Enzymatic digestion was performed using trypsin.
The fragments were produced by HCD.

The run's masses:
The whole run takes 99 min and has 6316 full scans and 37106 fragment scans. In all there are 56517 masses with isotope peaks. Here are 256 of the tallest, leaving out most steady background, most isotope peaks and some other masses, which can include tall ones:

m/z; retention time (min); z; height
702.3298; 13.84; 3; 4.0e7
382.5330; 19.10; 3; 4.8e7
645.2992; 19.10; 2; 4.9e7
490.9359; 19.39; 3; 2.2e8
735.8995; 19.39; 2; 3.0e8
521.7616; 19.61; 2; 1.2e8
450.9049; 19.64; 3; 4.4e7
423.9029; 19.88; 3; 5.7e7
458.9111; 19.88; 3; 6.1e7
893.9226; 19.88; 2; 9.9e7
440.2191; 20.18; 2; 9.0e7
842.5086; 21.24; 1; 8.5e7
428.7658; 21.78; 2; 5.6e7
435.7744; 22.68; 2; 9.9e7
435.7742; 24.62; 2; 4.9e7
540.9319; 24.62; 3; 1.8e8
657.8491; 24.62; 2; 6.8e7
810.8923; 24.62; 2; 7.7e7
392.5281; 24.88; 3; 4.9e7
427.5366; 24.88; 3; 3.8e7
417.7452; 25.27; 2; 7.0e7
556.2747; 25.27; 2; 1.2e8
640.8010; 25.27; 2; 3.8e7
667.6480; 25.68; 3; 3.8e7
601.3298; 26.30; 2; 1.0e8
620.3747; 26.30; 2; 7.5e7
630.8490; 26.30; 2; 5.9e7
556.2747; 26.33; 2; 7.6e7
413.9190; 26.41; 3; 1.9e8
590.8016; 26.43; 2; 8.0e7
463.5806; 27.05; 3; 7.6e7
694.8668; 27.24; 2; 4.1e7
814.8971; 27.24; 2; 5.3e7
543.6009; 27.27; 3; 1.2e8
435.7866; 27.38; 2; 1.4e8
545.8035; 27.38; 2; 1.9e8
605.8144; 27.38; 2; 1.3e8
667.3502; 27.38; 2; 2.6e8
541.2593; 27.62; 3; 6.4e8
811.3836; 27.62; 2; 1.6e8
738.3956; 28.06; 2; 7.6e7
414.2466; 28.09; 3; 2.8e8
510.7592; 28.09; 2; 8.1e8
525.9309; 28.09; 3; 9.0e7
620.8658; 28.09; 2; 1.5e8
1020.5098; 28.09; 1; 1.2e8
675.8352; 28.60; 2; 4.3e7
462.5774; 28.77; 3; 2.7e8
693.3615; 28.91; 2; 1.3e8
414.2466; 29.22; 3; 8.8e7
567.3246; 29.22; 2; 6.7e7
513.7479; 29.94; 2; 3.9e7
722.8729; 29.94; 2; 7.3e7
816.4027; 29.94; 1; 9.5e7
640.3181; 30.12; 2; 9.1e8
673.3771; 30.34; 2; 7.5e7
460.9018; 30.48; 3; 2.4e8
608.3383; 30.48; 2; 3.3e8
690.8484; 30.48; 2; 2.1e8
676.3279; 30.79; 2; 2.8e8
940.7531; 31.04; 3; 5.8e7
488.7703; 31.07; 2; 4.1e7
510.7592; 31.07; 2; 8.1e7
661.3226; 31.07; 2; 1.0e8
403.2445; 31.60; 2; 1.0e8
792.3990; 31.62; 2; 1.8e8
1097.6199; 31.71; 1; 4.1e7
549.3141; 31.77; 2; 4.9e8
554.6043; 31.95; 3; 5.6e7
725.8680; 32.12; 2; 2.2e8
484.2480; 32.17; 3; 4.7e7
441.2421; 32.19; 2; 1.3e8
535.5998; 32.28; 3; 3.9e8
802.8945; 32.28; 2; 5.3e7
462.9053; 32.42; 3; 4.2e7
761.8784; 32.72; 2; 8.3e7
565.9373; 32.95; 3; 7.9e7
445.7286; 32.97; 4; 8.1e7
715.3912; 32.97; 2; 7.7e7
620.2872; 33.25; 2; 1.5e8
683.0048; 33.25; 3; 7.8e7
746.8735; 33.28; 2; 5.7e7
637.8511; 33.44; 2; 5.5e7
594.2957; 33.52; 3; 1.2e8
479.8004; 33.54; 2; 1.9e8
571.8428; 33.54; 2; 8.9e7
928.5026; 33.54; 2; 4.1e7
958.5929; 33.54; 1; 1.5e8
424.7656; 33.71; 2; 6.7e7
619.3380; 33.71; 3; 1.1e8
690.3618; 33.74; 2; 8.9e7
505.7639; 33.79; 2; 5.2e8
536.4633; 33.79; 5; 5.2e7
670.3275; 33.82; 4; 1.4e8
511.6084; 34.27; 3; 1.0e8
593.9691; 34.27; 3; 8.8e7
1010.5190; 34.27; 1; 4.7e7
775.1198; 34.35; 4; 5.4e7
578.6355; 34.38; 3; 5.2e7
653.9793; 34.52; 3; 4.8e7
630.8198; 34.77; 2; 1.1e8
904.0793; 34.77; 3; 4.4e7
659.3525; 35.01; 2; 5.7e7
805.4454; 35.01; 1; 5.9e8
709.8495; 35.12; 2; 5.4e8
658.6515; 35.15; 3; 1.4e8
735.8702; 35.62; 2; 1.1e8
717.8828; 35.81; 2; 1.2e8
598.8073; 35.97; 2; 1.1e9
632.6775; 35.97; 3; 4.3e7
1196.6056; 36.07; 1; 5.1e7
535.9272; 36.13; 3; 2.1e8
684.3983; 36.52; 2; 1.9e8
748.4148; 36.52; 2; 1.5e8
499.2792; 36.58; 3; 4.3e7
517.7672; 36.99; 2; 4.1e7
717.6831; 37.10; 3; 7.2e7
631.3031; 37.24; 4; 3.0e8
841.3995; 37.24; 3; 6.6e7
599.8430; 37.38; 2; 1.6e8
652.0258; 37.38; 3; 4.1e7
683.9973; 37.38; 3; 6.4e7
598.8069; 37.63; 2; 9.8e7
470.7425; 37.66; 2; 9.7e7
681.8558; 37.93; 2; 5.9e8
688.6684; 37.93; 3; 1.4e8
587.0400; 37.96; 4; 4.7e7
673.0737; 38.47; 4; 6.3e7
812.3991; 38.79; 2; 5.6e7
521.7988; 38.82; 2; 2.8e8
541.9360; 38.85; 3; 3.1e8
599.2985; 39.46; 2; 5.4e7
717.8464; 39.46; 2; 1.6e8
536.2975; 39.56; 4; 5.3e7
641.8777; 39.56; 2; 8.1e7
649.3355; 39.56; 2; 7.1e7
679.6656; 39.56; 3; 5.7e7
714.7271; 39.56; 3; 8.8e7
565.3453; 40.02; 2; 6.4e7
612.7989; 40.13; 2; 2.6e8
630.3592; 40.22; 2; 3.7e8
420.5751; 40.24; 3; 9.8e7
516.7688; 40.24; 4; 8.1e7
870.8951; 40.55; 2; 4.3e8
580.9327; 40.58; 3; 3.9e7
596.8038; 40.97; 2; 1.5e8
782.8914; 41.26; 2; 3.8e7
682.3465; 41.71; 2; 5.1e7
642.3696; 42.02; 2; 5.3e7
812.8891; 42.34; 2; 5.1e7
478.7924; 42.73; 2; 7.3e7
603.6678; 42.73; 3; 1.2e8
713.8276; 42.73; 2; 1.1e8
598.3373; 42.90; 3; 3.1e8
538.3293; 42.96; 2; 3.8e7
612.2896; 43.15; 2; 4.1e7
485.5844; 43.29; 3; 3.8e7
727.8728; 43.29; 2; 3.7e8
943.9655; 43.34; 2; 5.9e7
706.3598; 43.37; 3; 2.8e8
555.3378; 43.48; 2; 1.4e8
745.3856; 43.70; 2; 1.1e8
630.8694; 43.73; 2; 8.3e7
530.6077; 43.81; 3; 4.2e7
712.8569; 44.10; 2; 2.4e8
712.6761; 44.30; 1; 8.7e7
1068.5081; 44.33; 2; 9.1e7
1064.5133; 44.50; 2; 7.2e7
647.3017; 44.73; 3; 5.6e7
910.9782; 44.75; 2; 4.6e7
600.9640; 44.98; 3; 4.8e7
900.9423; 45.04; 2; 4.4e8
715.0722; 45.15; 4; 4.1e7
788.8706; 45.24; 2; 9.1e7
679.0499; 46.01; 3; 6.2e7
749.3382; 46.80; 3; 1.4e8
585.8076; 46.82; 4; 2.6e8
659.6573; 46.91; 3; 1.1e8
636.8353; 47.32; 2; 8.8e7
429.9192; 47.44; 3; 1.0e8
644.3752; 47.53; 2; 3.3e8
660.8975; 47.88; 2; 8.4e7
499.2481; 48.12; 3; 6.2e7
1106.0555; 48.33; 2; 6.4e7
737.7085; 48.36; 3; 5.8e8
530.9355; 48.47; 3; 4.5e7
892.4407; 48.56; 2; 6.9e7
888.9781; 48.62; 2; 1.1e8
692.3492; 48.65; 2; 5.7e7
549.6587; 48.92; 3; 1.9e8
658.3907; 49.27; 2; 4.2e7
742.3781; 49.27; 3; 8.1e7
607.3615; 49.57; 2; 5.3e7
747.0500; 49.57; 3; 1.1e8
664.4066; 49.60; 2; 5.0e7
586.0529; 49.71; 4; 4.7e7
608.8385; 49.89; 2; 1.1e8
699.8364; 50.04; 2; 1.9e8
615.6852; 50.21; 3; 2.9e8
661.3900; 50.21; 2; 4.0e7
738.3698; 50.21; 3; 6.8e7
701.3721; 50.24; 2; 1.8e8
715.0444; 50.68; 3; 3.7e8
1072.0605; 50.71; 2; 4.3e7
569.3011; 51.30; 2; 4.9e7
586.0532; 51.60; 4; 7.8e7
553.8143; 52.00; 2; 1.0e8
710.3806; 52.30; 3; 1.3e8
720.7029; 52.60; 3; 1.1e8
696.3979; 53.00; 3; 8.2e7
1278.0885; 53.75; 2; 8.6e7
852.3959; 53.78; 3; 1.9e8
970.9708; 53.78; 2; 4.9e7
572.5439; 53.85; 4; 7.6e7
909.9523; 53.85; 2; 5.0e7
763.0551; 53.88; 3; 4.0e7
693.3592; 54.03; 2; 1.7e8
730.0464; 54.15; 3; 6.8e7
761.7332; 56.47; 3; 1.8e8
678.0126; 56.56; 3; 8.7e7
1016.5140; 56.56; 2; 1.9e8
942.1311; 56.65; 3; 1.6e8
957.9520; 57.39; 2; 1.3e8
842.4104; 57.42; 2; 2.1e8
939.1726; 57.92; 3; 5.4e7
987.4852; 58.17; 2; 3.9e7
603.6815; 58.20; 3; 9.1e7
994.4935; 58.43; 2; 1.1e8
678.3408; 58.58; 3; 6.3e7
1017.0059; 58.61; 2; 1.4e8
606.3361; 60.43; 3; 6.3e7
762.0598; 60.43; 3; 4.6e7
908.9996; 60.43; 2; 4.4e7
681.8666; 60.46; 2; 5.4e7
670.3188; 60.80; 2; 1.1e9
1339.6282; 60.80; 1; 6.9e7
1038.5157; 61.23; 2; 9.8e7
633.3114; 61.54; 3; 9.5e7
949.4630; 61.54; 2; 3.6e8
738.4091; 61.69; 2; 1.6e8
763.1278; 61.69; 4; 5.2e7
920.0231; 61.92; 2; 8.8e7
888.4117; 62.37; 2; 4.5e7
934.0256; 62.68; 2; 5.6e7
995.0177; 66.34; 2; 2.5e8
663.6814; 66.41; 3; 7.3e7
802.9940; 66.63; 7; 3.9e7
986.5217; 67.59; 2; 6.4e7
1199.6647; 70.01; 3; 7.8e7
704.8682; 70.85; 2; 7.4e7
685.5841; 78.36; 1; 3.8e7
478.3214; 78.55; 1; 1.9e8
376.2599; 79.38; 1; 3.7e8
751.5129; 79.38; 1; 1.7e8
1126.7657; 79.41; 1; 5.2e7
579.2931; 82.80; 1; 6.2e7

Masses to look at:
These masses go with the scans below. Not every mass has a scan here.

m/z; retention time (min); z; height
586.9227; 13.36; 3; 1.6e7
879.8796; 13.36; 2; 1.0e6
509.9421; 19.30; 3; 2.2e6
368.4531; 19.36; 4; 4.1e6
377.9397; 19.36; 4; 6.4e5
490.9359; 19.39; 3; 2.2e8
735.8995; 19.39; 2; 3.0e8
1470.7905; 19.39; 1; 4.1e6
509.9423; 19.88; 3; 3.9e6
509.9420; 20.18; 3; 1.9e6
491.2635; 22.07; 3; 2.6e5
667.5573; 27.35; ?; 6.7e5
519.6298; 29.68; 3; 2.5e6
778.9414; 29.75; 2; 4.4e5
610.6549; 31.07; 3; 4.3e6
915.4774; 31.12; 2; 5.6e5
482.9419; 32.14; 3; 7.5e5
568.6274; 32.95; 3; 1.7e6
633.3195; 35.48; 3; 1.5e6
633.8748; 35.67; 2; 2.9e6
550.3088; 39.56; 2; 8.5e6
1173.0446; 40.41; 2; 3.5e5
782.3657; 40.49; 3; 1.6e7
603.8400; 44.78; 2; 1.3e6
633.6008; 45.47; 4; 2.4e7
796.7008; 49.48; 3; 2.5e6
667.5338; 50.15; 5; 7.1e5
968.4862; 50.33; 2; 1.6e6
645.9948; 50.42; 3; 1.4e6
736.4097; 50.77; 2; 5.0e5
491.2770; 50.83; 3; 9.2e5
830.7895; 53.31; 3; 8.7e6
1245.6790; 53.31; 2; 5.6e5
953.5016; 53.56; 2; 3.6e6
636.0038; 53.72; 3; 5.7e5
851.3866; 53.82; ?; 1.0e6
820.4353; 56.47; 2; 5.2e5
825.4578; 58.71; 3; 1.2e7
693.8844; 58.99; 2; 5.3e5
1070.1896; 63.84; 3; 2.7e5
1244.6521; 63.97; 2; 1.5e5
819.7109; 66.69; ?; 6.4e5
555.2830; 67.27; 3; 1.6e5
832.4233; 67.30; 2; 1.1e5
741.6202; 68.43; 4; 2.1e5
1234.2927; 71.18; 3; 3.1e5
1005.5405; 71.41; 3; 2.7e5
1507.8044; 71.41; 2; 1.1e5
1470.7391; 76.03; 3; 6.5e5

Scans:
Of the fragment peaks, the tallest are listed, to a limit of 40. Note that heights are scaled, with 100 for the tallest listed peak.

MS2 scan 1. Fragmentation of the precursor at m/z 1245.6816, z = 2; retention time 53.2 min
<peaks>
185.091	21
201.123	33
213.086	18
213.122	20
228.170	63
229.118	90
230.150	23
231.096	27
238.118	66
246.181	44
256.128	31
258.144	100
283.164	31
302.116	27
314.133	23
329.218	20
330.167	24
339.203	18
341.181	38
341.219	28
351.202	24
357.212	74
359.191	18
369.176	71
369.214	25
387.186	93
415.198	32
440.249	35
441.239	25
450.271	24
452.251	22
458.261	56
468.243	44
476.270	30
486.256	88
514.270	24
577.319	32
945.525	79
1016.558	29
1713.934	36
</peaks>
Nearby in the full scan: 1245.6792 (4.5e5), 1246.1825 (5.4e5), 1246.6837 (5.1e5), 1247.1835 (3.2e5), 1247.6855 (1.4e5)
Ranking:
1) VETGVLKPGM[Oxidation]VVTFAPTGLTTEVK - 0.85
Fragment assignments: TGV internal = 258.144; b4 = 387.186; b2 = 229.118; b5 = 486.256; y9 = 945.525; y3-H2O = 357.212; b4-H2O = 369.176; PTG-H2O internal = 238.118; y2-H2O = 228.170; y4-H2O = 458.261; y2 = 246.181; b5-H2O = 468.243; a2 = 201.123; y5 = 577.319; PTG internal = 256.128; y4 = 476.270; y10 = 1016.558; PGM[Oxidation] internal = 302.116; ET internal = 231.096; PTGL internal = 369.214; b3 = 330.167; ET-H2O internal = 213.086; a4 = 359.191

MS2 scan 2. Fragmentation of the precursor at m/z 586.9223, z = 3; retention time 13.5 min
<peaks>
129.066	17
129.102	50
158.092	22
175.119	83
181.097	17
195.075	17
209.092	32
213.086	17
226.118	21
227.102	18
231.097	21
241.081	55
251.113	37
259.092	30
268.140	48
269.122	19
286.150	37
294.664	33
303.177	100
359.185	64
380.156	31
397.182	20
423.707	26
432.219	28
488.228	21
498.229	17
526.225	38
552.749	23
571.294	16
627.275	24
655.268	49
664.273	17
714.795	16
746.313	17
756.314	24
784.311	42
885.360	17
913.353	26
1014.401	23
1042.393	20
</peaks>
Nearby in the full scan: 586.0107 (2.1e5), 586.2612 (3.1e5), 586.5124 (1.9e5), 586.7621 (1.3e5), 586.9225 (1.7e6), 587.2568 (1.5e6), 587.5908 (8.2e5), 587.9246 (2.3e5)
Ranking:
1) [Gln->pyro-Glu]-QREEEEEEEREQR - 0.99
Fragment assignments: y2 = 303.177; y1 = 175.119; y5(2+) = 359.185; EE-H2O internal = 241.081; b5 = 655.268; b2 = 268.140; b6 = 784.311; b4 = 526.225; y2-NH3 = 286.150; b2-NH3 = 251.113; y4(2+) = 294.664; b3-NH3 = 380.156; EE internal = 259.092; y3 = 432.219; y6(2+) = 423.707; b7 = 913.353; a6 = 756.314; a5 = 627.275; y8(2+) = 552.749; a8 = 1014.401; y1-NH3 = 158.092; y7(2+) = 488.228; EE-CO internal = 231.097; b3 = 397.182; b8 = 1042.393; y11(2+) = 746.313; b10(2+) = 664.273; a7 = 885.360; a4 = 498.229; y4-NH3 = 571.294

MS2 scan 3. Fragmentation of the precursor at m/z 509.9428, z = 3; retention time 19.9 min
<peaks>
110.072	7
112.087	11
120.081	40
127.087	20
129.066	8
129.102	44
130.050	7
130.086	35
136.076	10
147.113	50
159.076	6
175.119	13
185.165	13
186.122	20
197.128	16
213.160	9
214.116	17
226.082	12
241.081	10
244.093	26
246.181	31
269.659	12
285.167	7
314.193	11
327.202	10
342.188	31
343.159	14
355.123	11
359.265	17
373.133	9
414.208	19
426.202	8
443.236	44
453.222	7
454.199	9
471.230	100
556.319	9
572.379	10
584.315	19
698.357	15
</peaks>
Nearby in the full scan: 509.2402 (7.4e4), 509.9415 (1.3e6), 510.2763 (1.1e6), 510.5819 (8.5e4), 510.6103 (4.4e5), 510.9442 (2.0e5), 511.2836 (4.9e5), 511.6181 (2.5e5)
Ranking:
1) [Carbamidomethyl]-RQEINEENVIVK - 0.70
Fragment assignments: b3 = 471.230; y1 = 147.113; y1-H2O = 129.102; a3 = 443.236; y1-NH3 = 130.086; y2 = 246.181; b2 = 342.188; NE internal = 244.093; b6(2+) = 414.208; b4 = 584.315; y3 = 359.265; b5 = 698.357; ENV internal = 343.159; VI-CO internal = 185.165; NE-H2O internal = 226.082; immonium R-NH3 = 112.087; a2 = 314.193; NEE-H2O internal = 355.123; NVI internal = 327.202; y5 = 572.379; NEE internal = 373.133; a4 = 556.319; VI internal = 213.160; b3-H2O = 453.222

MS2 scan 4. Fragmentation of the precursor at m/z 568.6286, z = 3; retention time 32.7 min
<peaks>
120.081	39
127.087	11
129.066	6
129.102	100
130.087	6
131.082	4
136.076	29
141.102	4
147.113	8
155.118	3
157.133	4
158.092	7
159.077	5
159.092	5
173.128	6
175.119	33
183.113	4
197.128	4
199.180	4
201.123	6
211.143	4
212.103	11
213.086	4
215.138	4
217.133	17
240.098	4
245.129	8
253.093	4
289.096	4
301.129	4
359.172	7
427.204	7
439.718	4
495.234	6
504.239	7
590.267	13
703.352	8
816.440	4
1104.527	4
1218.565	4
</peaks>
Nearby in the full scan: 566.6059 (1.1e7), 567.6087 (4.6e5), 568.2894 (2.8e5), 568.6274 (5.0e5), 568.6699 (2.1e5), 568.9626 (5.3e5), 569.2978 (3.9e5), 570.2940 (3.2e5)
Ranking:
1) LKPFNC[Propionamide]NLLYHDR - 0.70
Fragment assignments: immonium F = 120.081; y1 = 175.119; immonium Y = 136.076; y4 = 590.267; y5 = 703.352; y3 = 427.204; PFN internal = 359.172; y1-NH3 = 158.092; y9 = 1218.565; y8 = 1104.527; y6 = 816.440

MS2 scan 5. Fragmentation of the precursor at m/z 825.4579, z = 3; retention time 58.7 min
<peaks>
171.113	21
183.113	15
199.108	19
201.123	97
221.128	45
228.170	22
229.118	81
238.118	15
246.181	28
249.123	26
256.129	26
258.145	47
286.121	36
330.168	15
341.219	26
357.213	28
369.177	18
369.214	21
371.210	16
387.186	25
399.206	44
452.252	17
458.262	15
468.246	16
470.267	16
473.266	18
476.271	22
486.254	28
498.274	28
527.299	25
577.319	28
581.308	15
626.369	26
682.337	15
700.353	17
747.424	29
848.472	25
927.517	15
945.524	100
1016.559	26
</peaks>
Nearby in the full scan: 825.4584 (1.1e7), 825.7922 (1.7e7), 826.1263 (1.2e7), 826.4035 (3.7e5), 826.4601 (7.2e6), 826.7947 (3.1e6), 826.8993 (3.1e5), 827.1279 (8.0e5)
Compared with scan 1, the neutral mass is about 16.00 Da lighter. Shared peaks include that scan's b3, b4, b5, y2, y4, y5, y9 and y10.
Ranking:
1) VETGVLKPGMVVTFAPTGLTTEVK - 0.65
2) VETGVVKPGMLVTFAPTGLTTEVK - 0.25
Fragment assignments for the leading candidate: y9 = 945.524; a2 = 201.123; b2 = 229.118; TGV internal = 258.145; TF-CO internal = 221.128; PGM internal = 286.121; y7 = 747.424; y5 = 577.319; b5 = 486.254; y2 = 246.181; y3-H2O = 357.213; TF internal = 249.123; y10 = 1016.559; PTG internal = 256.129; y8 = 848.472; b4 = 387.186; y4 = 476.271; y2-H2O = 228.170; PTGL internal = 369.214; GL internal = 171.113; PT internal = 199.108; b4-H2O = 369.177; y9(2+) = 473.266; b5-H2O = 468.246; PTG-H2O internal = 238.118; b3 = 330.168; y9-H2O = 927.517; y4-H2O = 458.262

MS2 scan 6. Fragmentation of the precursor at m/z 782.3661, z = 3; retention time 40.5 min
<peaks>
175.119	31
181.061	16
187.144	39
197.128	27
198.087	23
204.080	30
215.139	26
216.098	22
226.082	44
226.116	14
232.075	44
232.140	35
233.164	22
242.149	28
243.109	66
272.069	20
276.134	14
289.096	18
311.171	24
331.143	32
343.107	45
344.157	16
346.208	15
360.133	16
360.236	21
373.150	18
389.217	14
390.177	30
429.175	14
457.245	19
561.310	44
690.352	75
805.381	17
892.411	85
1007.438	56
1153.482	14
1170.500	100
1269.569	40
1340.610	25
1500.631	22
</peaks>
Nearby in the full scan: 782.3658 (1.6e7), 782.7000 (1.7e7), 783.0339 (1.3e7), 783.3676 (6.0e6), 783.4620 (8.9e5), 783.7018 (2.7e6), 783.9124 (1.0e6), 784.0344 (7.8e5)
Ranking:
1) LTNQFLQC[Carbamidomethyl]AVYDSDESNKGR - 0.99
Fragment assignments: y10 = 1170.500; y8 = 892.411; y6 = 690.352; NQ internal = 243.109; y9 = 1007.438; y5 = 561.310; C[Carbamidomethyl]A internal = 232.075; y11 = 1269.569; a2 = 187.144; y2 = 232.140; C[Carbamidomethyl]AV internal = 331.143; y1 = 175.119; C[Carbamidomethyl]A-CO internal = 204.080; NQF internal = 390.177; LQ internal = 242.149; b2-H2O = 197.128; b2 = 215.139; y12 = 1340.610; b3-H2O = 311.171; TN-H2O internal = 198.087; TN internal = 216.098; y13 = 1500.631; y3 = 360.236; QC[Carbamidomethyl] internal = 289.096; y7 = 805.381; TNQ internal = 344.157; QC[Carbamidomethyl]A internal = 360.133; y10-NH3 = 1153.482; QFL internal = 389.217; QF internal = 276.134

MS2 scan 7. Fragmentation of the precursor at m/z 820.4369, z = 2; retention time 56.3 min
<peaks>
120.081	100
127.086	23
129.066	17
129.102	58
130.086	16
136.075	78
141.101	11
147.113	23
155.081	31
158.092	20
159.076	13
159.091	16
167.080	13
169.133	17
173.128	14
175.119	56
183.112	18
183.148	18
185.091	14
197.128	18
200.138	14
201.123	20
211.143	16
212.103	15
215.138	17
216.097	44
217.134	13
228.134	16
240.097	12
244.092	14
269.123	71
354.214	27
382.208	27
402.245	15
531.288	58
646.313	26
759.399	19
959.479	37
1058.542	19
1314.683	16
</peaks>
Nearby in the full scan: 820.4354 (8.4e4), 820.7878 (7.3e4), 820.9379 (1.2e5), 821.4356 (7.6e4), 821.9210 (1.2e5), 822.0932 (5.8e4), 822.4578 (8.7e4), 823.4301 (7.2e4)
Ranking:
1) LSPGNLVAELN[Deamidated]EIGGR - 0.99
Fragment assignments: PGN internal = 269.123; y5 = 531.288; y1 = 175.119; y9 = 959.479; PGNL internal = 382.208; y6 = 646.313; b2 = 201.123; y1-NH3 = 158.092; y10 = 1058.542; y7 = 759.399; b2-H2O = 183.112; IGG internal = 228.134; y4 = 402.245; a2 = 173.128

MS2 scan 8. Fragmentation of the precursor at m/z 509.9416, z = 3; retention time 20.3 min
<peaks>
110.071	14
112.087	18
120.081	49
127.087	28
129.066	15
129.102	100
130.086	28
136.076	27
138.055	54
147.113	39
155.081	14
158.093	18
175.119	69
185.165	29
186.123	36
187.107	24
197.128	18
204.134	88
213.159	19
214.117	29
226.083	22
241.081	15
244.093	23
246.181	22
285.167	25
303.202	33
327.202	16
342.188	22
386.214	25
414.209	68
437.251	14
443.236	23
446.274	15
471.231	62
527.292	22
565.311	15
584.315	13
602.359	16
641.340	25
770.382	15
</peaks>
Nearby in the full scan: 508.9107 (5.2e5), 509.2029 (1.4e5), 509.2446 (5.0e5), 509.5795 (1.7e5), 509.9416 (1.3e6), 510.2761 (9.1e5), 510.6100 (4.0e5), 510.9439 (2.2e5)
Ranking: not identified

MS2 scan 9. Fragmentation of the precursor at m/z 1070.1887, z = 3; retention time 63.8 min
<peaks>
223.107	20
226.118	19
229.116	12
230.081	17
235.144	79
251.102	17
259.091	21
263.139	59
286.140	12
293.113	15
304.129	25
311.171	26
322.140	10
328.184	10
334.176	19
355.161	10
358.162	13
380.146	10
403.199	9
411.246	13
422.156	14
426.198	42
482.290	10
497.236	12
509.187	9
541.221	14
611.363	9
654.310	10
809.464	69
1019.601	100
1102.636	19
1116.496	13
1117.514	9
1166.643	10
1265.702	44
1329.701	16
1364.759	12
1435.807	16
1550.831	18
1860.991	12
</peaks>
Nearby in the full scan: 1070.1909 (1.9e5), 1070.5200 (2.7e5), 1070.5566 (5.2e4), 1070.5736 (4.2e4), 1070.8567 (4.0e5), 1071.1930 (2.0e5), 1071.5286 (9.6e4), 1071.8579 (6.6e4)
Ranking:
1) VYASYEEVLDDPNVDAVYM[Oxidation]PLPTSLHVR - 0.90
Fragment assignments: y9 = 1019.601; a2 = 235.144; y7 = 809.464; b2 = 263.139; y11-CH4SO = 1265.702; DPNV internal = 426.198; PNV internal = 311.171; YAS-H2O internal = 304.129; EE internal = 259.091; SY-CO internal = 223.107; y10-CH4SO = 1102.636; b3 = 334.176; y14-CH4SO = 1550.831; SY internal = 251.102; y11 = 1329.701; y13-CH4SO = 1435.807; YE internal = 293.113; YEE internal = 422.156; y3 = 411.246; EEV internal = 358.162; VDA internal = 286.140; y17-CH4SO = 1860.991; PNVDA internal = 497.236; YAS internal = 322.140; VLD internal = 328.184; SYE internal = 380.146; y10 = 1166.643; SYEE internal = 509.187; b4-H2O = 403.199; y5 = 611.363

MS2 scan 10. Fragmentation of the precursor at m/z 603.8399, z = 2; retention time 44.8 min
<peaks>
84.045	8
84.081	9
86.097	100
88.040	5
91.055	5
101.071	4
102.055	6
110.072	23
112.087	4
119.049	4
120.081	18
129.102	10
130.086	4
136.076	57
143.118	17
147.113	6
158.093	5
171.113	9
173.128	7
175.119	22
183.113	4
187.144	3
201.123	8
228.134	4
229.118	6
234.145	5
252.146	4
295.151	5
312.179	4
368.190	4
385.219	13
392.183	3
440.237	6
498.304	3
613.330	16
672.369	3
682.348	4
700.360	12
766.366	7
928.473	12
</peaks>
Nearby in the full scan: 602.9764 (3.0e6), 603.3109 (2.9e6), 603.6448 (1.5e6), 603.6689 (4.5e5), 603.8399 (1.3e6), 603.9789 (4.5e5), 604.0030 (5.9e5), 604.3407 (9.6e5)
Ranking:
1) AVLNAIDYISK - 0.90
Fragment assignments: immonium L/I = 86.097; immonium Y = 136.076; a2 = 143.118; y1-H2O = 129.102; immonium K-NH3 = 84.081; b2 = 171.113; IS internal = 201.123; IS-CO internal = 173.128; y1 = 147.113; ID internal = 229.118; y2 = 234.145; immonium D = 88.040; IS-H2O internal = 183.113; LN internal = 228.134; y1-NH3 = 130.086; IDY internal = 392.183

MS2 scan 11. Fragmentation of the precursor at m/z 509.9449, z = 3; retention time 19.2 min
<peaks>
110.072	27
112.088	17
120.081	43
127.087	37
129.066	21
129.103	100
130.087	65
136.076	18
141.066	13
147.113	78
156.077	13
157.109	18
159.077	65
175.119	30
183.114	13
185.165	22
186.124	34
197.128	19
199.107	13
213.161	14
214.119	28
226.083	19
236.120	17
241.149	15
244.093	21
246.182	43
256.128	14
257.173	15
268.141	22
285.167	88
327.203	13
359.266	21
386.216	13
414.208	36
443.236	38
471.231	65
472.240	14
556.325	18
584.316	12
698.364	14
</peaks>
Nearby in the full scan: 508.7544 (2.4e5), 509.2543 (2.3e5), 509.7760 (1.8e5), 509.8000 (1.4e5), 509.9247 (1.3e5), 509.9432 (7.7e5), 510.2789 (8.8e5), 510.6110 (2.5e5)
Ranking:
1) RQE[Carbamidomethyl]INEENVIVK - 0.70
Fragment assignments: y1-H2O = 129.103; b2 = 285.167; y1 = 147.113; y1-NH3 = 130.087; b3 = 471.231; y2 = 246.182; a3 = 443.236; b6(2+) = 414.208; NV-CO internal = 186.124; NV internal = 214.119; b2-NH3 = 268.141; VI-CO internal = 185.165; NE internal = 244.093; y3 = 359.266; NE-H2O internal = 226.083; a4 = 556.325; b3(2+) = 236.120; immonium R-NH3 = 112.088; a2 = 257.173; VI internal = 213.161; b5 = 698.364; NVI internal = 327.203; b4 = 584.316

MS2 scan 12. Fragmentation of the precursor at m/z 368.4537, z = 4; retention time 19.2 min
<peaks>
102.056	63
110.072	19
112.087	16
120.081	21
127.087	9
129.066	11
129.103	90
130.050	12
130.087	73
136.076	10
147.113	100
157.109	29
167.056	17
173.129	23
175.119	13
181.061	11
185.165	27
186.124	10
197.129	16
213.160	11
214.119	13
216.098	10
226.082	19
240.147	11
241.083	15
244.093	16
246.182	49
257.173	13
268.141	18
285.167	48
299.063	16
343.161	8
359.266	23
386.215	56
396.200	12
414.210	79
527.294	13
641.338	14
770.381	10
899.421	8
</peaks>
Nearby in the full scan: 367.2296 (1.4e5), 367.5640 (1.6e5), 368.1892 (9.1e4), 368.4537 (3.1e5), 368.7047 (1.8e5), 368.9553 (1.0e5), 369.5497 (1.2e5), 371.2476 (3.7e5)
Ranking:
1) RQEINEENVIVK - 0.99
Fragment assignments: y1 = 147.113; y1-H2O = 129.103; b3 = 414.210; y1-NH3 = 130.087; immonium E = 102.056; a3 = 386.215; y2 = 246.182; b2 = 285.167; VI-CO internal = 185.165; y3 = 359.266; NE-H2O internal = 226.082; b2-NH3 = 268.141; NE internal = 244.093; immonium R-NH3 = 112.087; b5 = 641.338; a2 = 257.173; NV internal = 214.119; b4 = 527.294; b3-H2O = 396.200; VI internal = 213.160; b6 = 770.381; NV-CO internal = 186.124; NE-CO internal = 216.098; ENV internal = 343.161; b7 = 899.421

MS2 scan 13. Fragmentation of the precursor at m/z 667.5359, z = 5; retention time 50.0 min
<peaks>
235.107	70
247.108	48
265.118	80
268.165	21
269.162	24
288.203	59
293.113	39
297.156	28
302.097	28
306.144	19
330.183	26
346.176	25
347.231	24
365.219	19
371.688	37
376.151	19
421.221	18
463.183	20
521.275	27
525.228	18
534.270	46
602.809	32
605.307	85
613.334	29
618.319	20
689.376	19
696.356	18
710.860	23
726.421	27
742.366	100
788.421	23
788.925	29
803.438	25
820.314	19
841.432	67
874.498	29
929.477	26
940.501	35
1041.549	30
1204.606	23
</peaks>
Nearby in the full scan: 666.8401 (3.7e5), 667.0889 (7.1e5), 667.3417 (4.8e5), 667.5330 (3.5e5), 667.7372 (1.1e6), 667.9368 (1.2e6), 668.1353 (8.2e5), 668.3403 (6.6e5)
Ranking: no peptide assigned

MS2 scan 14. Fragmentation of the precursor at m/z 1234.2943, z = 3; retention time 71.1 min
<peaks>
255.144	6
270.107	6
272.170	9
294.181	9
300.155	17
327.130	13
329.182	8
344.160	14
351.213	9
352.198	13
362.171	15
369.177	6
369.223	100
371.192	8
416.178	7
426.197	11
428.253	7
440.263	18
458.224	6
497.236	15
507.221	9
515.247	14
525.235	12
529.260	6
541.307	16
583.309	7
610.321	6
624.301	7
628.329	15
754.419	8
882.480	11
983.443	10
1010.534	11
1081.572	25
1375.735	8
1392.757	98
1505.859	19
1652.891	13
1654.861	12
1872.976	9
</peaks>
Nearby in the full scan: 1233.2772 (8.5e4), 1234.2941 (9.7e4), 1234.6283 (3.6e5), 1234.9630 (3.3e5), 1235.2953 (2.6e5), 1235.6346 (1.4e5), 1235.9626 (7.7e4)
Ranking:
1) AVEASGIPYTYVSSNAFAGYFLPTLAQQNVTAPPR - 0.99
Fragment assignments: y3 = 369.223; y13 = 1392.757; y10 = 1081.572; y4 = 440.263; b3 = 300.155; y5 = 541.307; b7 = 628.329; b6-H2O = 497.236; PYT internal = 362.171; PYT-H2O internal = 344.160; b6 = 515.247; y3-NH3 = 352.198; PYTY internal = 525.235; y9 = 1010.534; y8 = 882.480; y2 = 272.170; y3-H2O = 351.213; ASGI internal = 329.182; y7 = 754.419; b4 = 371.192; y13-NH3 = 1375.735; PYTYV internal = 624.301; y2-NH3 = 255.144; b7-H2O = 610.321; b5 = 458.224

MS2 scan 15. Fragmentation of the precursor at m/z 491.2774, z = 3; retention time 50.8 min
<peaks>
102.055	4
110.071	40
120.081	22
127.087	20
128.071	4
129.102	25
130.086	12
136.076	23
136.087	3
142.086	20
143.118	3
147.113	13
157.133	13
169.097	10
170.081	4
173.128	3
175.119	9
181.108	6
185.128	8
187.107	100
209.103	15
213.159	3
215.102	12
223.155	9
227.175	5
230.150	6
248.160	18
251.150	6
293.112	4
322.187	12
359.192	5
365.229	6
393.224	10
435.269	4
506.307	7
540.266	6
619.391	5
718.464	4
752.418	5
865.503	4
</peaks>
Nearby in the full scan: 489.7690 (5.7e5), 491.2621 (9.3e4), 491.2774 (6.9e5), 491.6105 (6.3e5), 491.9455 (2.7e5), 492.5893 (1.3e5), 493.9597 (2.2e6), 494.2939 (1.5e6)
Ranking:
1) DVALAHILVYETK - 0.99
Fragment assignments: a2 = 187.107; immonium H = 110.071; y1-H2O = 129.102; immonium Y = 136.076; y2 = 248.160; AH internal = 209.103; y1 = 147.113; AL-CO internal = 157.133; y1-NH3 = 130.086; b2 = 215.102; LAH internal = 322.187; ALAH internal = 393.224; HI-CO internal = 223.155; AL internal = 185.128; y4 = 540.266; AH-CO internal = 181.108; HI internal = 251.150; y2-H2O = 230.150; y6 = 752.418; y3-H2O = 359.192; IL internal = 227.175; immonium E = 102.055; y7 = 865.503; YE internal = 293.112; LAHI internal = 435.269; LV internal = 213.159

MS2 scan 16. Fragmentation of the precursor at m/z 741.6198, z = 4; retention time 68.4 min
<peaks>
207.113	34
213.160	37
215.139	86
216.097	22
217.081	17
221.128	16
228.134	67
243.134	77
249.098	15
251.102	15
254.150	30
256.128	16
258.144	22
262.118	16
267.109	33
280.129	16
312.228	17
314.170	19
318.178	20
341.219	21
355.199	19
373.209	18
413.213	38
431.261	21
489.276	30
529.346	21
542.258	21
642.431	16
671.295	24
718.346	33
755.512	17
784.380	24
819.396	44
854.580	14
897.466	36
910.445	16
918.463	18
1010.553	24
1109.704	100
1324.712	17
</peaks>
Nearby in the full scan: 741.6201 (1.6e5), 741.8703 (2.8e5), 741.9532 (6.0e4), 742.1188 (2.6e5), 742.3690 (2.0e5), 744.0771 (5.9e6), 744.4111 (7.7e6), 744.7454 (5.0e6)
Ranking:
1) NILEASFNTDYEEIEK[Carbamidomethyl]ILLEEHEK - 0.30
2) NILEASFNTDYEEIE[Carbamidomethyl]KILLEEHEK - 0.05
Fragment assignments for the leading candidate: b2 = 228.134; y3 = 413.213; y7 = 897.466; y3(2+) = 207.113; y8 = 1010.553; y6 = 784.380; y5 = 671.295; y2-H2O = 258.144; y4 = 542.258; b3 = 341.219; LEA internal = 314.170; y10 = 1324.712

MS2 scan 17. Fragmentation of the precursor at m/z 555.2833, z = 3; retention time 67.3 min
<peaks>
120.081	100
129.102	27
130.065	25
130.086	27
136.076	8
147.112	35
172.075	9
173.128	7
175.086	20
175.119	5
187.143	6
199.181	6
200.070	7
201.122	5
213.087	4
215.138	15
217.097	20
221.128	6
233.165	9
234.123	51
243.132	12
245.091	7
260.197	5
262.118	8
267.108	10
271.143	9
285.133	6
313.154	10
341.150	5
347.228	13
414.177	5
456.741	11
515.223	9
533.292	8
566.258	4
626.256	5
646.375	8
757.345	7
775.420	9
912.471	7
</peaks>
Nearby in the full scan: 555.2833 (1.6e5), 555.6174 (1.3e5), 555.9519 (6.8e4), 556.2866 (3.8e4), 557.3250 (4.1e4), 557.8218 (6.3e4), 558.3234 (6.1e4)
Ranking:
1) NFIETFHEIADSLK - 0.99
Fragment assignments: immonium F = 120.081; a2 = 234.123; y1 = 147.112; y1-H2O = 129.102; y1-NH3 = 130.086; IE-CO internal = 215.138; y3 = 347.228; IE internal = 243.132; y8(2+) = 456.741; HE internal = 267.108; y7 = 775.420; ETFH internal = 515.223; b2 = 262.118; y5 = 533.292; y6 = 646.375; y8 = 912.471; b2-NH3 = 245.091; SL-CO internal = 173.128; FH internal = 285.133; y2 = 260.197; FHE internal = 414.177; SL internal = 201.122

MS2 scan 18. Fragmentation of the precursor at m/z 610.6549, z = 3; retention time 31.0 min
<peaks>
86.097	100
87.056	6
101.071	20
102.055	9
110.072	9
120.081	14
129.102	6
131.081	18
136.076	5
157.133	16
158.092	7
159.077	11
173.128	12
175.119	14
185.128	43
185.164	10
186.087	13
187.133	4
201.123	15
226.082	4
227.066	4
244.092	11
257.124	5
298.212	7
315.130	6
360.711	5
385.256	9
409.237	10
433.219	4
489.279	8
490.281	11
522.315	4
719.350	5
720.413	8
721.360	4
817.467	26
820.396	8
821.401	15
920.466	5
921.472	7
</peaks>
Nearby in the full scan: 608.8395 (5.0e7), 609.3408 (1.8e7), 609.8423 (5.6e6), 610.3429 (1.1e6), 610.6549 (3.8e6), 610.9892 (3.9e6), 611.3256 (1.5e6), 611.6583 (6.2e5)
Ranking:
1) SAQDIANAELPPTHPIR - 0.90
Fragment assignments: immonium L/I = 86.097; IA internal = 185.128; y7 = 817.467; immonium Q = 101.071; a2 = 131.081; IA-CO internal = 157.133; y1 = 175.119; AN internal = 186.087; QD internal = 244.092; b2 = 159.077; y7(2+) = 409.237; y3 = 385.256; immonium H = 110.072; immonium E = 102.055; y6 = 720.413; y1-NH3 = 158.092; immonium N = 87.056; AQD internal = 315.130; y6(2+) = 360.711; ANA internal = 257.124; PPTH internal = 433.219; y4 = 522.315

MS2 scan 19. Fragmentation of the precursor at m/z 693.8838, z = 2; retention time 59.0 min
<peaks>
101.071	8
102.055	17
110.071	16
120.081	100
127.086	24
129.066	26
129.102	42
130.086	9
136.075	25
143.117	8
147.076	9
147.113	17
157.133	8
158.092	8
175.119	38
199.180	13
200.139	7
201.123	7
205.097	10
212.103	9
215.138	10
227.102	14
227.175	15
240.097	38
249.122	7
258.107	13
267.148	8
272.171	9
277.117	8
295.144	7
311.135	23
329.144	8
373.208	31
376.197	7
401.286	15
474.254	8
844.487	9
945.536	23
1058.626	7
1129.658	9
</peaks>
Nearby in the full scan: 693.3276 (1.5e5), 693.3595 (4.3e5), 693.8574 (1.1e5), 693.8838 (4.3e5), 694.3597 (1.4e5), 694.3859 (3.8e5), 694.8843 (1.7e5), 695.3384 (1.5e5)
Ranking:
1) EQAITNLTDLLR - 0.99
Fragment assignments: y1 = 175.119; b2-H2O = 240.097; y8 = 945.536; b3-H2O = 311.135; a1 = 102.055; y3 = 401.286; b2 = 258.107; y7 = 844.487; y10 = 1129.658; b3 = 329.144; immonium Q = 101.071; y1-NH3 = 158.092; y9 = 1058.626

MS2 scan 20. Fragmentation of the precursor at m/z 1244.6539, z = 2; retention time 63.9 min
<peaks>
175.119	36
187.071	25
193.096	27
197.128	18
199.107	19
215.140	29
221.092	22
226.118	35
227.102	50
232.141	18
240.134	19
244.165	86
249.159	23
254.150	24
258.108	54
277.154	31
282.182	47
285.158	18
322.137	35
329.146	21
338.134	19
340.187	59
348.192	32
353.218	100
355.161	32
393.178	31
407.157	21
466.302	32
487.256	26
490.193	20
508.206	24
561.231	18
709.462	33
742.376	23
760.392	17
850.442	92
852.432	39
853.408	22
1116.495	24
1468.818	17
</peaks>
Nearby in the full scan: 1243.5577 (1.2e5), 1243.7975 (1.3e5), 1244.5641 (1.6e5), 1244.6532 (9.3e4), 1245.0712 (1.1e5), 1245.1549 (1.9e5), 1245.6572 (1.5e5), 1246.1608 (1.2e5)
Ranking:
1) ITGYADAAQEPELFTTAPAIAIPK - 0.55
Fragment assignments: y2 = 244.165; y7 = 709.462; b2 = 215.140; b3-H2O = 254.150; b2-H2O = 197.128; y14 = 1468.818

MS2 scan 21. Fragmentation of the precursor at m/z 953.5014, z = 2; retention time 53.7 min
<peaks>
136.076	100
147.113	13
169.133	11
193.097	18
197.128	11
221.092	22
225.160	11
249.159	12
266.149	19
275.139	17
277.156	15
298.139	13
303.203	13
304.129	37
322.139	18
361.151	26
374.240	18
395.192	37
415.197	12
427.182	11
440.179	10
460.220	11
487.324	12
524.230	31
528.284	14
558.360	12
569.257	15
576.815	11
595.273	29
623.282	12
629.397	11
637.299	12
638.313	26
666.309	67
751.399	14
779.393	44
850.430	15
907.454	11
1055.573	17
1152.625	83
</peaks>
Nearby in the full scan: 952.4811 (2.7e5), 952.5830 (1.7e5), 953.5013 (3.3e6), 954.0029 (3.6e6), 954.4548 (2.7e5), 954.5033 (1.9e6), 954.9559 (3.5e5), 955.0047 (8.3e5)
Ranking:
1) VGYGTYLPPAEEAAIAGVK - 0.90
Fragment assignments: immonium Y = 136.076; y12 = 1152.625; YGT-H2O internal = 304.129; PPAE internal = 395.192; PPAEEA internal = 595.273; PPA internal = 266.149; y4 = 374.240; YGT internal = 322.139; y11 = 1055.573; PAEEAA internal = 569.257; y11(2+) = 528.284; y3 = 303.203; PAE internal = 298.139; y1 = 147.113; b6-H2O = 623.282; y5 = 487.324; y6 = 558.360; y7 = 629.397; b5-H2O = 460.220; PAEE internal = 427.182; y12(2+) = 576.815

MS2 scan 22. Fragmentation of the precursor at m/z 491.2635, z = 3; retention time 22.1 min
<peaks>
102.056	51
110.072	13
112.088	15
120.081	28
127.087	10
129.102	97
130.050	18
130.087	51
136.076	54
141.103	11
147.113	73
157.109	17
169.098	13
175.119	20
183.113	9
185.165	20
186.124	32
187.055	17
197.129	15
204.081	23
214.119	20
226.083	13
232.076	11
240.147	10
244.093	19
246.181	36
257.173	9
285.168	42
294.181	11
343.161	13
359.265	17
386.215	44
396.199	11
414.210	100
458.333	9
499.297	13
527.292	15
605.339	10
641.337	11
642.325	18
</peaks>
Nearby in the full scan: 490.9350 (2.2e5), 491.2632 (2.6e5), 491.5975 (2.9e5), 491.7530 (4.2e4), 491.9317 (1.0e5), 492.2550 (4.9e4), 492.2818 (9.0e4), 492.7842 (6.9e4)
Against scan 12, the neutral mass is about 0.98 Da heavier. Recurring here: scan 12's b2, b3, b4, b5, y1, y2 and y3.
Ranking:
1) RQEINEEN[Deamidated]VIVK - 0.55
2) RQEIN[Deamidated]EENVIVK - 0.40
Fragment assignments for the leading candidate: b3 = 414.210; y1-H2O = 129.102; y1 = 147.113; immonium E = 102.056; y1-NH3 = 130.087; a3 = 386.215; b2 = 285.168; y2 = 246.181; NE internal = 244.093; y3 = 359.265; b4 = 527.292; immonium R-NH3 = 112.088; NE-H2O internal = 226.083; a4 = 499.297; b5 = 641.337; b3-H2O = 396.199; a2 = 257.173; y4 = 458.333

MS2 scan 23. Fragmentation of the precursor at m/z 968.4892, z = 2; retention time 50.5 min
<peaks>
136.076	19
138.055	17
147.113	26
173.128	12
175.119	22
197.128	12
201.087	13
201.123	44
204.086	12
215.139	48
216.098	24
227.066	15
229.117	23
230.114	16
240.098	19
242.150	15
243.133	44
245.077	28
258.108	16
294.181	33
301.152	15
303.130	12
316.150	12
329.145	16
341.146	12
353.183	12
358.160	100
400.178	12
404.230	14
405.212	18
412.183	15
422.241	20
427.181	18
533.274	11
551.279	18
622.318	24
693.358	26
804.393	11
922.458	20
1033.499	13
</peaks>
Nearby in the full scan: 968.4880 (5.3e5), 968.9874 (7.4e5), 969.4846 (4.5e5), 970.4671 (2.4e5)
Ranking:
1) IEDLSSQLQTQAAEQFK - 0.99
Fragment assignments: b3 = 358.160; a2 = 215.139; LS internal = 201.123; b2 = 243.133; y2 = 294.181; ED internal = 245.077; y1 = 147.113; y6 = 693.358; y5 = 622.318; SQ internal = 216.098; DL internal = 229.117; y8 = 922.458; y3 = 422.241; EQ-H2O internal = 240.098; y4 = 551.279; y3-NH3 = 405.212; AEQ internal = 329.145; QT internal = 230.114; EQ internal = 258.108; QL internal = 242.150; ED-H2O internal = 227.066; TQA internal = 301.152; y3-H2O = 404.230; y9-NH3 = 1033.499; AE internal = 201.087; LS-CO internal = 173.128; SSQ internal = 303.130; DLS internal = 316.150; y4-H2O = 533.274; y7-NH3 = 804.393

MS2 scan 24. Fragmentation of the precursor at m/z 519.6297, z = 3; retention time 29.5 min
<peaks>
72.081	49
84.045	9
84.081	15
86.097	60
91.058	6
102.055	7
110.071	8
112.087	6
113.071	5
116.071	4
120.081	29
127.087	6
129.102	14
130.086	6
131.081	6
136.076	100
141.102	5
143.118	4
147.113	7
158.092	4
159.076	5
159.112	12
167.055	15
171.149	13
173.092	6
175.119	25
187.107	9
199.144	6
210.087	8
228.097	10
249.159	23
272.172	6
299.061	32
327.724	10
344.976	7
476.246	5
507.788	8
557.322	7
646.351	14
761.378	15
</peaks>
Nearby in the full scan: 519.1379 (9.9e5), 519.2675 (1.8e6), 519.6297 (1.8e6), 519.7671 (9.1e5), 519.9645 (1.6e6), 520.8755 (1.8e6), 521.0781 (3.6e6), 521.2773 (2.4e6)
Ranking:
1) ASSVVVSGTDIIRPR - 0.90
Fragment assignments: immonium L/I = 86.097; immonium V = 72.081; y1 = 175.119; b3-H2O = 228.097; y5(2+) = 327.724; y9(2+) = 507.788; y10(2+) = 557.322; a2 = 131.081; immonium R-NH3 = 112.087; y2 = 272.172; b2 = 159.076; y1-NH3 = 158.092

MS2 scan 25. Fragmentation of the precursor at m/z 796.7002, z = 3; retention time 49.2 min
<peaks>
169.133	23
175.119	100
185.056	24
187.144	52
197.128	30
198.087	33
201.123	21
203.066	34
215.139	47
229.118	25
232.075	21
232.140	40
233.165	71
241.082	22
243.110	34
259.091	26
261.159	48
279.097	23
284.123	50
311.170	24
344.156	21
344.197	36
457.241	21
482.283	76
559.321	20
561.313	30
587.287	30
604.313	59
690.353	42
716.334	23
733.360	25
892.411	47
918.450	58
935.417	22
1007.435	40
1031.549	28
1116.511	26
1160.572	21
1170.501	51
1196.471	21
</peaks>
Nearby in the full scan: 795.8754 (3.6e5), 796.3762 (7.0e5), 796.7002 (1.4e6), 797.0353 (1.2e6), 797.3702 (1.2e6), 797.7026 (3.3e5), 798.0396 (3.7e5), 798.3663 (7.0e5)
Ranking: unknown

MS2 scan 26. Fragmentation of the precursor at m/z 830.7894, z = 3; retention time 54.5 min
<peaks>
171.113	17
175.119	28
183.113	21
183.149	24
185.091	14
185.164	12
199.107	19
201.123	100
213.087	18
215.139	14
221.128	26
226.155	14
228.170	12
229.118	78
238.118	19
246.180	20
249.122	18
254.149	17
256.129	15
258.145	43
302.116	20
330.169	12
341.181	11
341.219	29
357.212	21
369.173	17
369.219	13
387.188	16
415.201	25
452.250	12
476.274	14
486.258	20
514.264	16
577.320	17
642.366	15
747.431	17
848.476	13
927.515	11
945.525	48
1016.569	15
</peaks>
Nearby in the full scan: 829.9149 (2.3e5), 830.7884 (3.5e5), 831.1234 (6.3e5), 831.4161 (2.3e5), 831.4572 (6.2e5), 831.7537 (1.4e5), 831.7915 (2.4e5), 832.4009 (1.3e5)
Same neutral mass as scan 1, in a different charge state. Shared peaks include scan 1's b3, b4, b5, y2, y4, y5, y9 and y10.
Ranking:
1) VETGVLKPGM[Oxidation]VVTFAPTGLTTEVK - 0.85
2) VETGVVKPGM[Oxidation]LVTFAPTGLTTEVK - 0.05
Fragment assignments for the leading candidate: a2 = 201.123; b2 = 229.118; y9 = 945.525; TGV internal = 258.145; TF-CO internal = 221.128; y3-H2O = 357.212; PGM[Oxidation] internal = 302.116; b5 = 486.258; y2 = 246.180; PT internal = 199.107; PTG-H2O internal = 238.118; TF internal = 249.122; y5 = 577.320; y7 = 747.431; GL internal = 171.113; b4-H2O = 369.173; b4 = 387.188; y10 = 1016.569; PTG internal = 256.129; y4 = 476.274; LT internal = 215.139; KP internal = 226.155; y8 = 848.476; y2-H2O = 228.170; b3 = 330.169; y9-H2O = 927.515

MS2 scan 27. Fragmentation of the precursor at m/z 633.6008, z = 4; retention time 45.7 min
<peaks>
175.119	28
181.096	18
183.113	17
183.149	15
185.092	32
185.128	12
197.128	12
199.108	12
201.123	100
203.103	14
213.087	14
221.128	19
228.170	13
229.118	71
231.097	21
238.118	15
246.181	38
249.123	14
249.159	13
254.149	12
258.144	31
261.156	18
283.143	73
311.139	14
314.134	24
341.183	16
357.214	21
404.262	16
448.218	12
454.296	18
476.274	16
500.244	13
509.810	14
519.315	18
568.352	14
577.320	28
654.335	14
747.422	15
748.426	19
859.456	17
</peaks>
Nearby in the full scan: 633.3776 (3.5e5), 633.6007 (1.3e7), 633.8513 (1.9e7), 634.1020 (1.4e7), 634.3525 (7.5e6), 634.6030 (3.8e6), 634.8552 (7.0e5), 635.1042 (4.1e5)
Ranking:
1) VETGVVK[Carbamidomethyl]PGMLVTFAPTGLTTEVK - 0.25
2) VETGVVKPGM[Carbamidomethyl]LVTFAPTGLTTEVK - 0.05
Fragment assignments for the leading candidate: a2 = 201.123; b2 = 229.118; y2 = 246.181; TGV internal = 258.144; y5 = 577.320; y3-H2O = 357.214; y4 = 476.274; y7 = 747.422; y2-H2O = 228.170

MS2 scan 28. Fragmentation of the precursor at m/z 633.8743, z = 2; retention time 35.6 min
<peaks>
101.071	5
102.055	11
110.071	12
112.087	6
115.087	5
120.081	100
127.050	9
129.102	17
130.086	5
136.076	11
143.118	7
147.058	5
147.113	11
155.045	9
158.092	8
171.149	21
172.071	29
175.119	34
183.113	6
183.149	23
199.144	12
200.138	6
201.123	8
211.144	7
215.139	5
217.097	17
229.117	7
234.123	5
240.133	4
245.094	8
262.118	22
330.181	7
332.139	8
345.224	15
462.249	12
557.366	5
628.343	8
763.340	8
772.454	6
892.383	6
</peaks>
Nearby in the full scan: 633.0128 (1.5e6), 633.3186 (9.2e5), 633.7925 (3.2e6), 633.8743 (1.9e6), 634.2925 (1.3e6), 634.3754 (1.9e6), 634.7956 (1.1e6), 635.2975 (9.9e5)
Ranking:
1) GNLPLGGTPTIVK - 0.90
Fragment assignments: b2 = 172.071; y1-H2O = 129.102; y1 = 147.113; b2-NH3 = 155.045; y8 = 772.454; y1-NH3 = 130.086; y5 = 557.366

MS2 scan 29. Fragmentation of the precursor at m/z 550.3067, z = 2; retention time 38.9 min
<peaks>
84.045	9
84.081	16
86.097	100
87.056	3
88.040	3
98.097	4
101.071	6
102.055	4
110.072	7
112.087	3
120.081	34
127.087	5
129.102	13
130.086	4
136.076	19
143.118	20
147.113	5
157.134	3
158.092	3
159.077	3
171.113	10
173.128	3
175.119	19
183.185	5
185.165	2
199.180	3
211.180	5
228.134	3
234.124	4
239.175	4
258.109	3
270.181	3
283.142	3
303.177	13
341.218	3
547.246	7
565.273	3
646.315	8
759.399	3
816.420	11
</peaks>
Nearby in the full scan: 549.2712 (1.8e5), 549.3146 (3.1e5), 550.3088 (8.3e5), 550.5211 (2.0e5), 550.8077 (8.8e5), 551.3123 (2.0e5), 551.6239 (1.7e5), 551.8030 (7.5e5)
Ranking:
1) GIIGLVAE[Carbamidomethyl]DR - 0.40
2) GIIGLVAED[Carbamidomethyl]R - 0.30
Fragment assignments for the leading candidate: immonium L/I = 86.097; a2 = 143.118; y1 = 175.119; y7 = 816.420; b2 = 171.113; y5 = 646.315; y4 = 547.246; b4 = 341.218; y1-NH3 = 158.092; GLV internal = 270.181; immonium D = 88.040; immonium R-NH3 = 112.087; AE[Carbamidomethyl] internal = 258.109; y6 = 759.399

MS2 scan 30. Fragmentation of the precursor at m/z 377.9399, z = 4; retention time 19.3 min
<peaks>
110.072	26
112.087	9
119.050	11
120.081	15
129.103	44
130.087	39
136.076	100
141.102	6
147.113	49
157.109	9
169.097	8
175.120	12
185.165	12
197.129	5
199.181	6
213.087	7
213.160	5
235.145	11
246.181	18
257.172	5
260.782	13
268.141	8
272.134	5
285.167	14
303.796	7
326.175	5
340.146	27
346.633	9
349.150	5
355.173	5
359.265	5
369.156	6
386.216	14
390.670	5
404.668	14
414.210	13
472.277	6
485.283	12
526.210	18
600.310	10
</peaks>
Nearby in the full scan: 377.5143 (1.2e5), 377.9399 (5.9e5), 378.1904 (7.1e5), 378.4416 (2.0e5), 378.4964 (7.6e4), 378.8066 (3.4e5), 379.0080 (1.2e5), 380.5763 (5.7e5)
Compared with scan 12, this peptide measures about 37.94 Da heavier. Recurring here: scan 12's b2, b3, y1, y2 and y3.
Ranking:
1) RQEINEENVIVK, carrying a calcium ion in place of two protons (+37.947 Da) at an undetermined site - 0.90
Fragment assignments: y1 = 147.113; y1-H2O = 129.103; y1-NH3 = 130.087; b8(2+) = 526.210; y2 = 246.181; a3 = 386.216; b6(2+) = 404.668; b2 = 285.167; b3 = 414.210; immonium R-NH3 = 112.087; b2-NH3 = 268.141; a2 = 257.172; y3 = 359.265

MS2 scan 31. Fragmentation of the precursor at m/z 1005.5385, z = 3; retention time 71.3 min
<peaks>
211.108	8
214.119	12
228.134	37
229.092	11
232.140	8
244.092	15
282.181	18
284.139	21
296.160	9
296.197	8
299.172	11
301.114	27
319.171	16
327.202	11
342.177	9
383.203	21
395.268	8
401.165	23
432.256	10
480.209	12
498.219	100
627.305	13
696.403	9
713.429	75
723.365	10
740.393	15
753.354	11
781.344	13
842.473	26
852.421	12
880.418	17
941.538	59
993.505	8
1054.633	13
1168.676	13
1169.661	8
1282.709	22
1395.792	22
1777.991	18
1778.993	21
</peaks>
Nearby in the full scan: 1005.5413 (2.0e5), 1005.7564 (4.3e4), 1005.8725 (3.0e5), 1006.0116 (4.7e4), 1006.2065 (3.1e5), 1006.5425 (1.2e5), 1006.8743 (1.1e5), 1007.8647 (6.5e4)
Ranking:
1) LNVDQGIPPTSDPWVINNIVEPALLSGR - 0.99
Fragment assignments: PPTSD internal = 498.219; y7 = 713.429; y9 = 941.538; b2 = 228.134; DQG internal = 301.114; y8 = 842.473; PTSD internal = 401.165; y12 = 1282.709; y13 = 1395.792; y16 iso1 = 1778.993; PW internal = 284.139; PAL internal = 282.181; y16 = 1777.991; y3 = 319.171; DQ internal = 244.092; b7 = 740.393; b6 = 627.305; y11 = 1168.676; y10 = 1054.633; NV internal = 214.119; NN internal = 229.092; QGI internal = 299.172; b3 = 327.202; b7-NH3 = 723.365; y4 = 432.256; PPT internal = 296.160; INN internal = 342.177; y7-NH3 = 696.403; b2-NH3 = 211.108; y2 = 232.140; PALL internal = 395.268

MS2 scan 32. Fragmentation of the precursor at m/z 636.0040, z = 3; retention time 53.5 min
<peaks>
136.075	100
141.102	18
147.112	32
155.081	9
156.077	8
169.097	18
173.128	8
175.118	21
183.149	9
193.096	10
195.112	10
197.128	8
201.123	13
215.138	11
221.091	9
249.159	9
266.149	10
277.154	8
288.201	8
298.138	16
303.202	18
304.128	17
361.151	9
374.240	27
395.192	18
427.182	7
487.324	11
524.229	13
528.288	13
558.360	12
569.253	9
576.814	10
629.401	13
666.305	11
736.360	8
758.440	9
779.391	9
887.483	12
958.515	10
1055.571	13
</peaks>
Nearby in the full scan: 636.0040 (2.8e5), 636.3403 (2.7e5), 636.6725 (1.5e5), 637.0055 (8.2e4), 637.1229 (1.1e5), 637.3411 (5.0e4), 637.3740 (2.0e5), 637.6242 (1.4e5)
Same neutral mass as scan 21, in a different charge state and at about the same time. Shared peaks include that scan's y3, y4, y5, y6, y7, y11, y11(2+) and y12(2+).
Ranking:
1) VGYGTYLPPAEEAAIAGVK - 0.99
Fragment assignments: immonium Y = 136.075; y1 = 147.112; y4 = 374.240; PA internal = 169.097; PPAE internal = 395.192; PA-CO internal = 141.102; y3 = 303.202; PAE internal = 298.138; y7 = 629.401; y11 = 1055.571; y11(2+) = 528.288; y6 = 558.360; y9 = 887.483; y5 = 487.324; PP internal = 195.112; PPA internal = 266.149; y10 = 958.515; GY-CO internal = 193.096; y12(2+) = 576.814; PAEEAA internal = 569.253; GY internal = 221.091; y8 = 758.440; YL-CO internal = 249.159; b7-H2O = 736.360; YL internal = 277.154; PAEE internal = 427.182

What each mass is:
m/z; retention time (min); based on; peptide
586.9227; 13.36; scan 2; [Gln->pyro-Glu]-QREEEEEEEREQR
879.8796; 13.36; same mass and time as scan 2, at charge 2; [Gln->pyro-Glu]-QREEEEEEEREQR
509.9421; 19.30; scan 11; RQE[Carbamidomethyl]INEENVIVK (uncertain)
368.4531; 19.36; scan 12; RQEINEENVIVK
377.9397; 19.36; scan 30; RQEINEENVIVK with a calcium ion in place of two protons (+37.947 Da) (unlocalised)
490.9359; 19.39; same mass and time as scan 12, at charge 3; RQEINEENVIVK
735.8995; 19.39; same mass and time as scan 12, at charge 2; RQEINEENVIVK
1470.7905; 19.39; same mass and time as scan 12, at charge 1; RQEINEENVIVK
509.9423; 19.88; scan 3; [Carbamidomethyl]-RQEINEENVIVK (uncertain)
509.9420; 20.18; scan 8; no label
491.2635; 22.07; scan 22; RQEINEEN[Deamidated]VIVK (site uncertain)
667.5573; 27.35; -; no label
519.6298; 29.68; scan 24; ASSVVVSGTDIIRPR
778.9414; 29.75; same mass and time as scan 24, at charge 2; ASSVVVSGTDIIRPR
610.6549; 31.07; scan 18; SAQDIANAELPPTHPIR
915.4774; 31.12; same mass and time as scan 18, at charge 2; SAQDIANAELPPTHPIR
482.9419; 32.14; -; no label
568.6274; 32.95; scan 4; LKPFNC[Propionamide]NLLYHDR (uncertain)
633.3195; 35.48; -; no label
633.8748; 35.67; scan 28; GNLPLGGTPTIVK
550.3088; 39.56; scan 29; GIIGLVAE[Carbamidomethyl]DR (only a guess)
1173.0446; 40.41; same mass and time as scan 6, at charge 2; LTNQFLQC[Carbamidomethyl]AVYDSDESNKGR
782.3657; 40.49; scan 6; LTNQFLQC[Carbamidomethyl]AVYDSDESNKGR
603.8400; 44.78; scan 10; AVLNAIDYISK
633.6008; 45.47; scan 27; VETGVVK[Carbamidomethyl]PGMLVTFAPTGLTTEVK (only a guess)
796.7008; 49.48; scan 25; no label
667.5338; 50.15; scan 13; no label
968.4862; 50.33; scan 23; IEDLSSQLQTQAAEQFK
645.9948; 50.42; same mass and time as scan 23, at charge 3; IEDLSSQLQTQAAEQFK
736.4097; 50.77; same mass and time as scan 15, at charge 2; DVALAHILVYETK
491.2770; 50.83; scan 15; DVALAHILVYETK
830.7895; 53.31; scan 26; VETGVLKPGM[Oxidation]VVTFAPTGLTTEVK
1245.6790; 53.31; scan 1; VETGVLKPGM[Oxidation]VVTFAPTGLTTEVK
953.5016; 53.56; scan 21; VGYGTYLPPAEEAAIAGVK
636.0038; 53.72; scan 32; VGYGTYLPPAEEAAIAGVK
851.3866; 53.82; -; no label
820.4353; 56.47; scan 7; LSPGNLVAELN[Deamidated]EIGGR
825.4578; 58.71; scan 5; VETGVLKPGMVVTFAPTGLTTEVK (uncertain)
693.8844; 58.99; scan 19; EQAITNLTDLLR
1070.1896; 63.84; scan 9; VYASYEEVLDDPNVDAVYM[Oxidation]PLPTSLHVR
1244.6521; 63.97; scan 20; ITGYADAAQEPELFTTAPAIAIPK (uncertain)
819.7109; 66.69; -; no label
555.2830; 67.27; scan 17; NFIETFHEIADSLK
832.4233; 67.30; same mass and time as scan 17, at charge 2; NFIETFHEIADSLK
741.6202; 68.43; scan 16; NILEASFNTDYEEIEK[Carbamidomethyl]ILLEEHEK (only a guess)
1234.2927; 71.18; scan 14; AVEASGIPYTYVSSNAFAGYFLPTLAQQNVTAPPR
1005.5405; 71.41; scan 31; LNVDQGIPPTSDPWVINNIVEPALLSGR
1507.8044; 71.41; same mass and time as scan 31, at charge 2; LNVDQGIPPTSDPWVINNIVEPALLSGR
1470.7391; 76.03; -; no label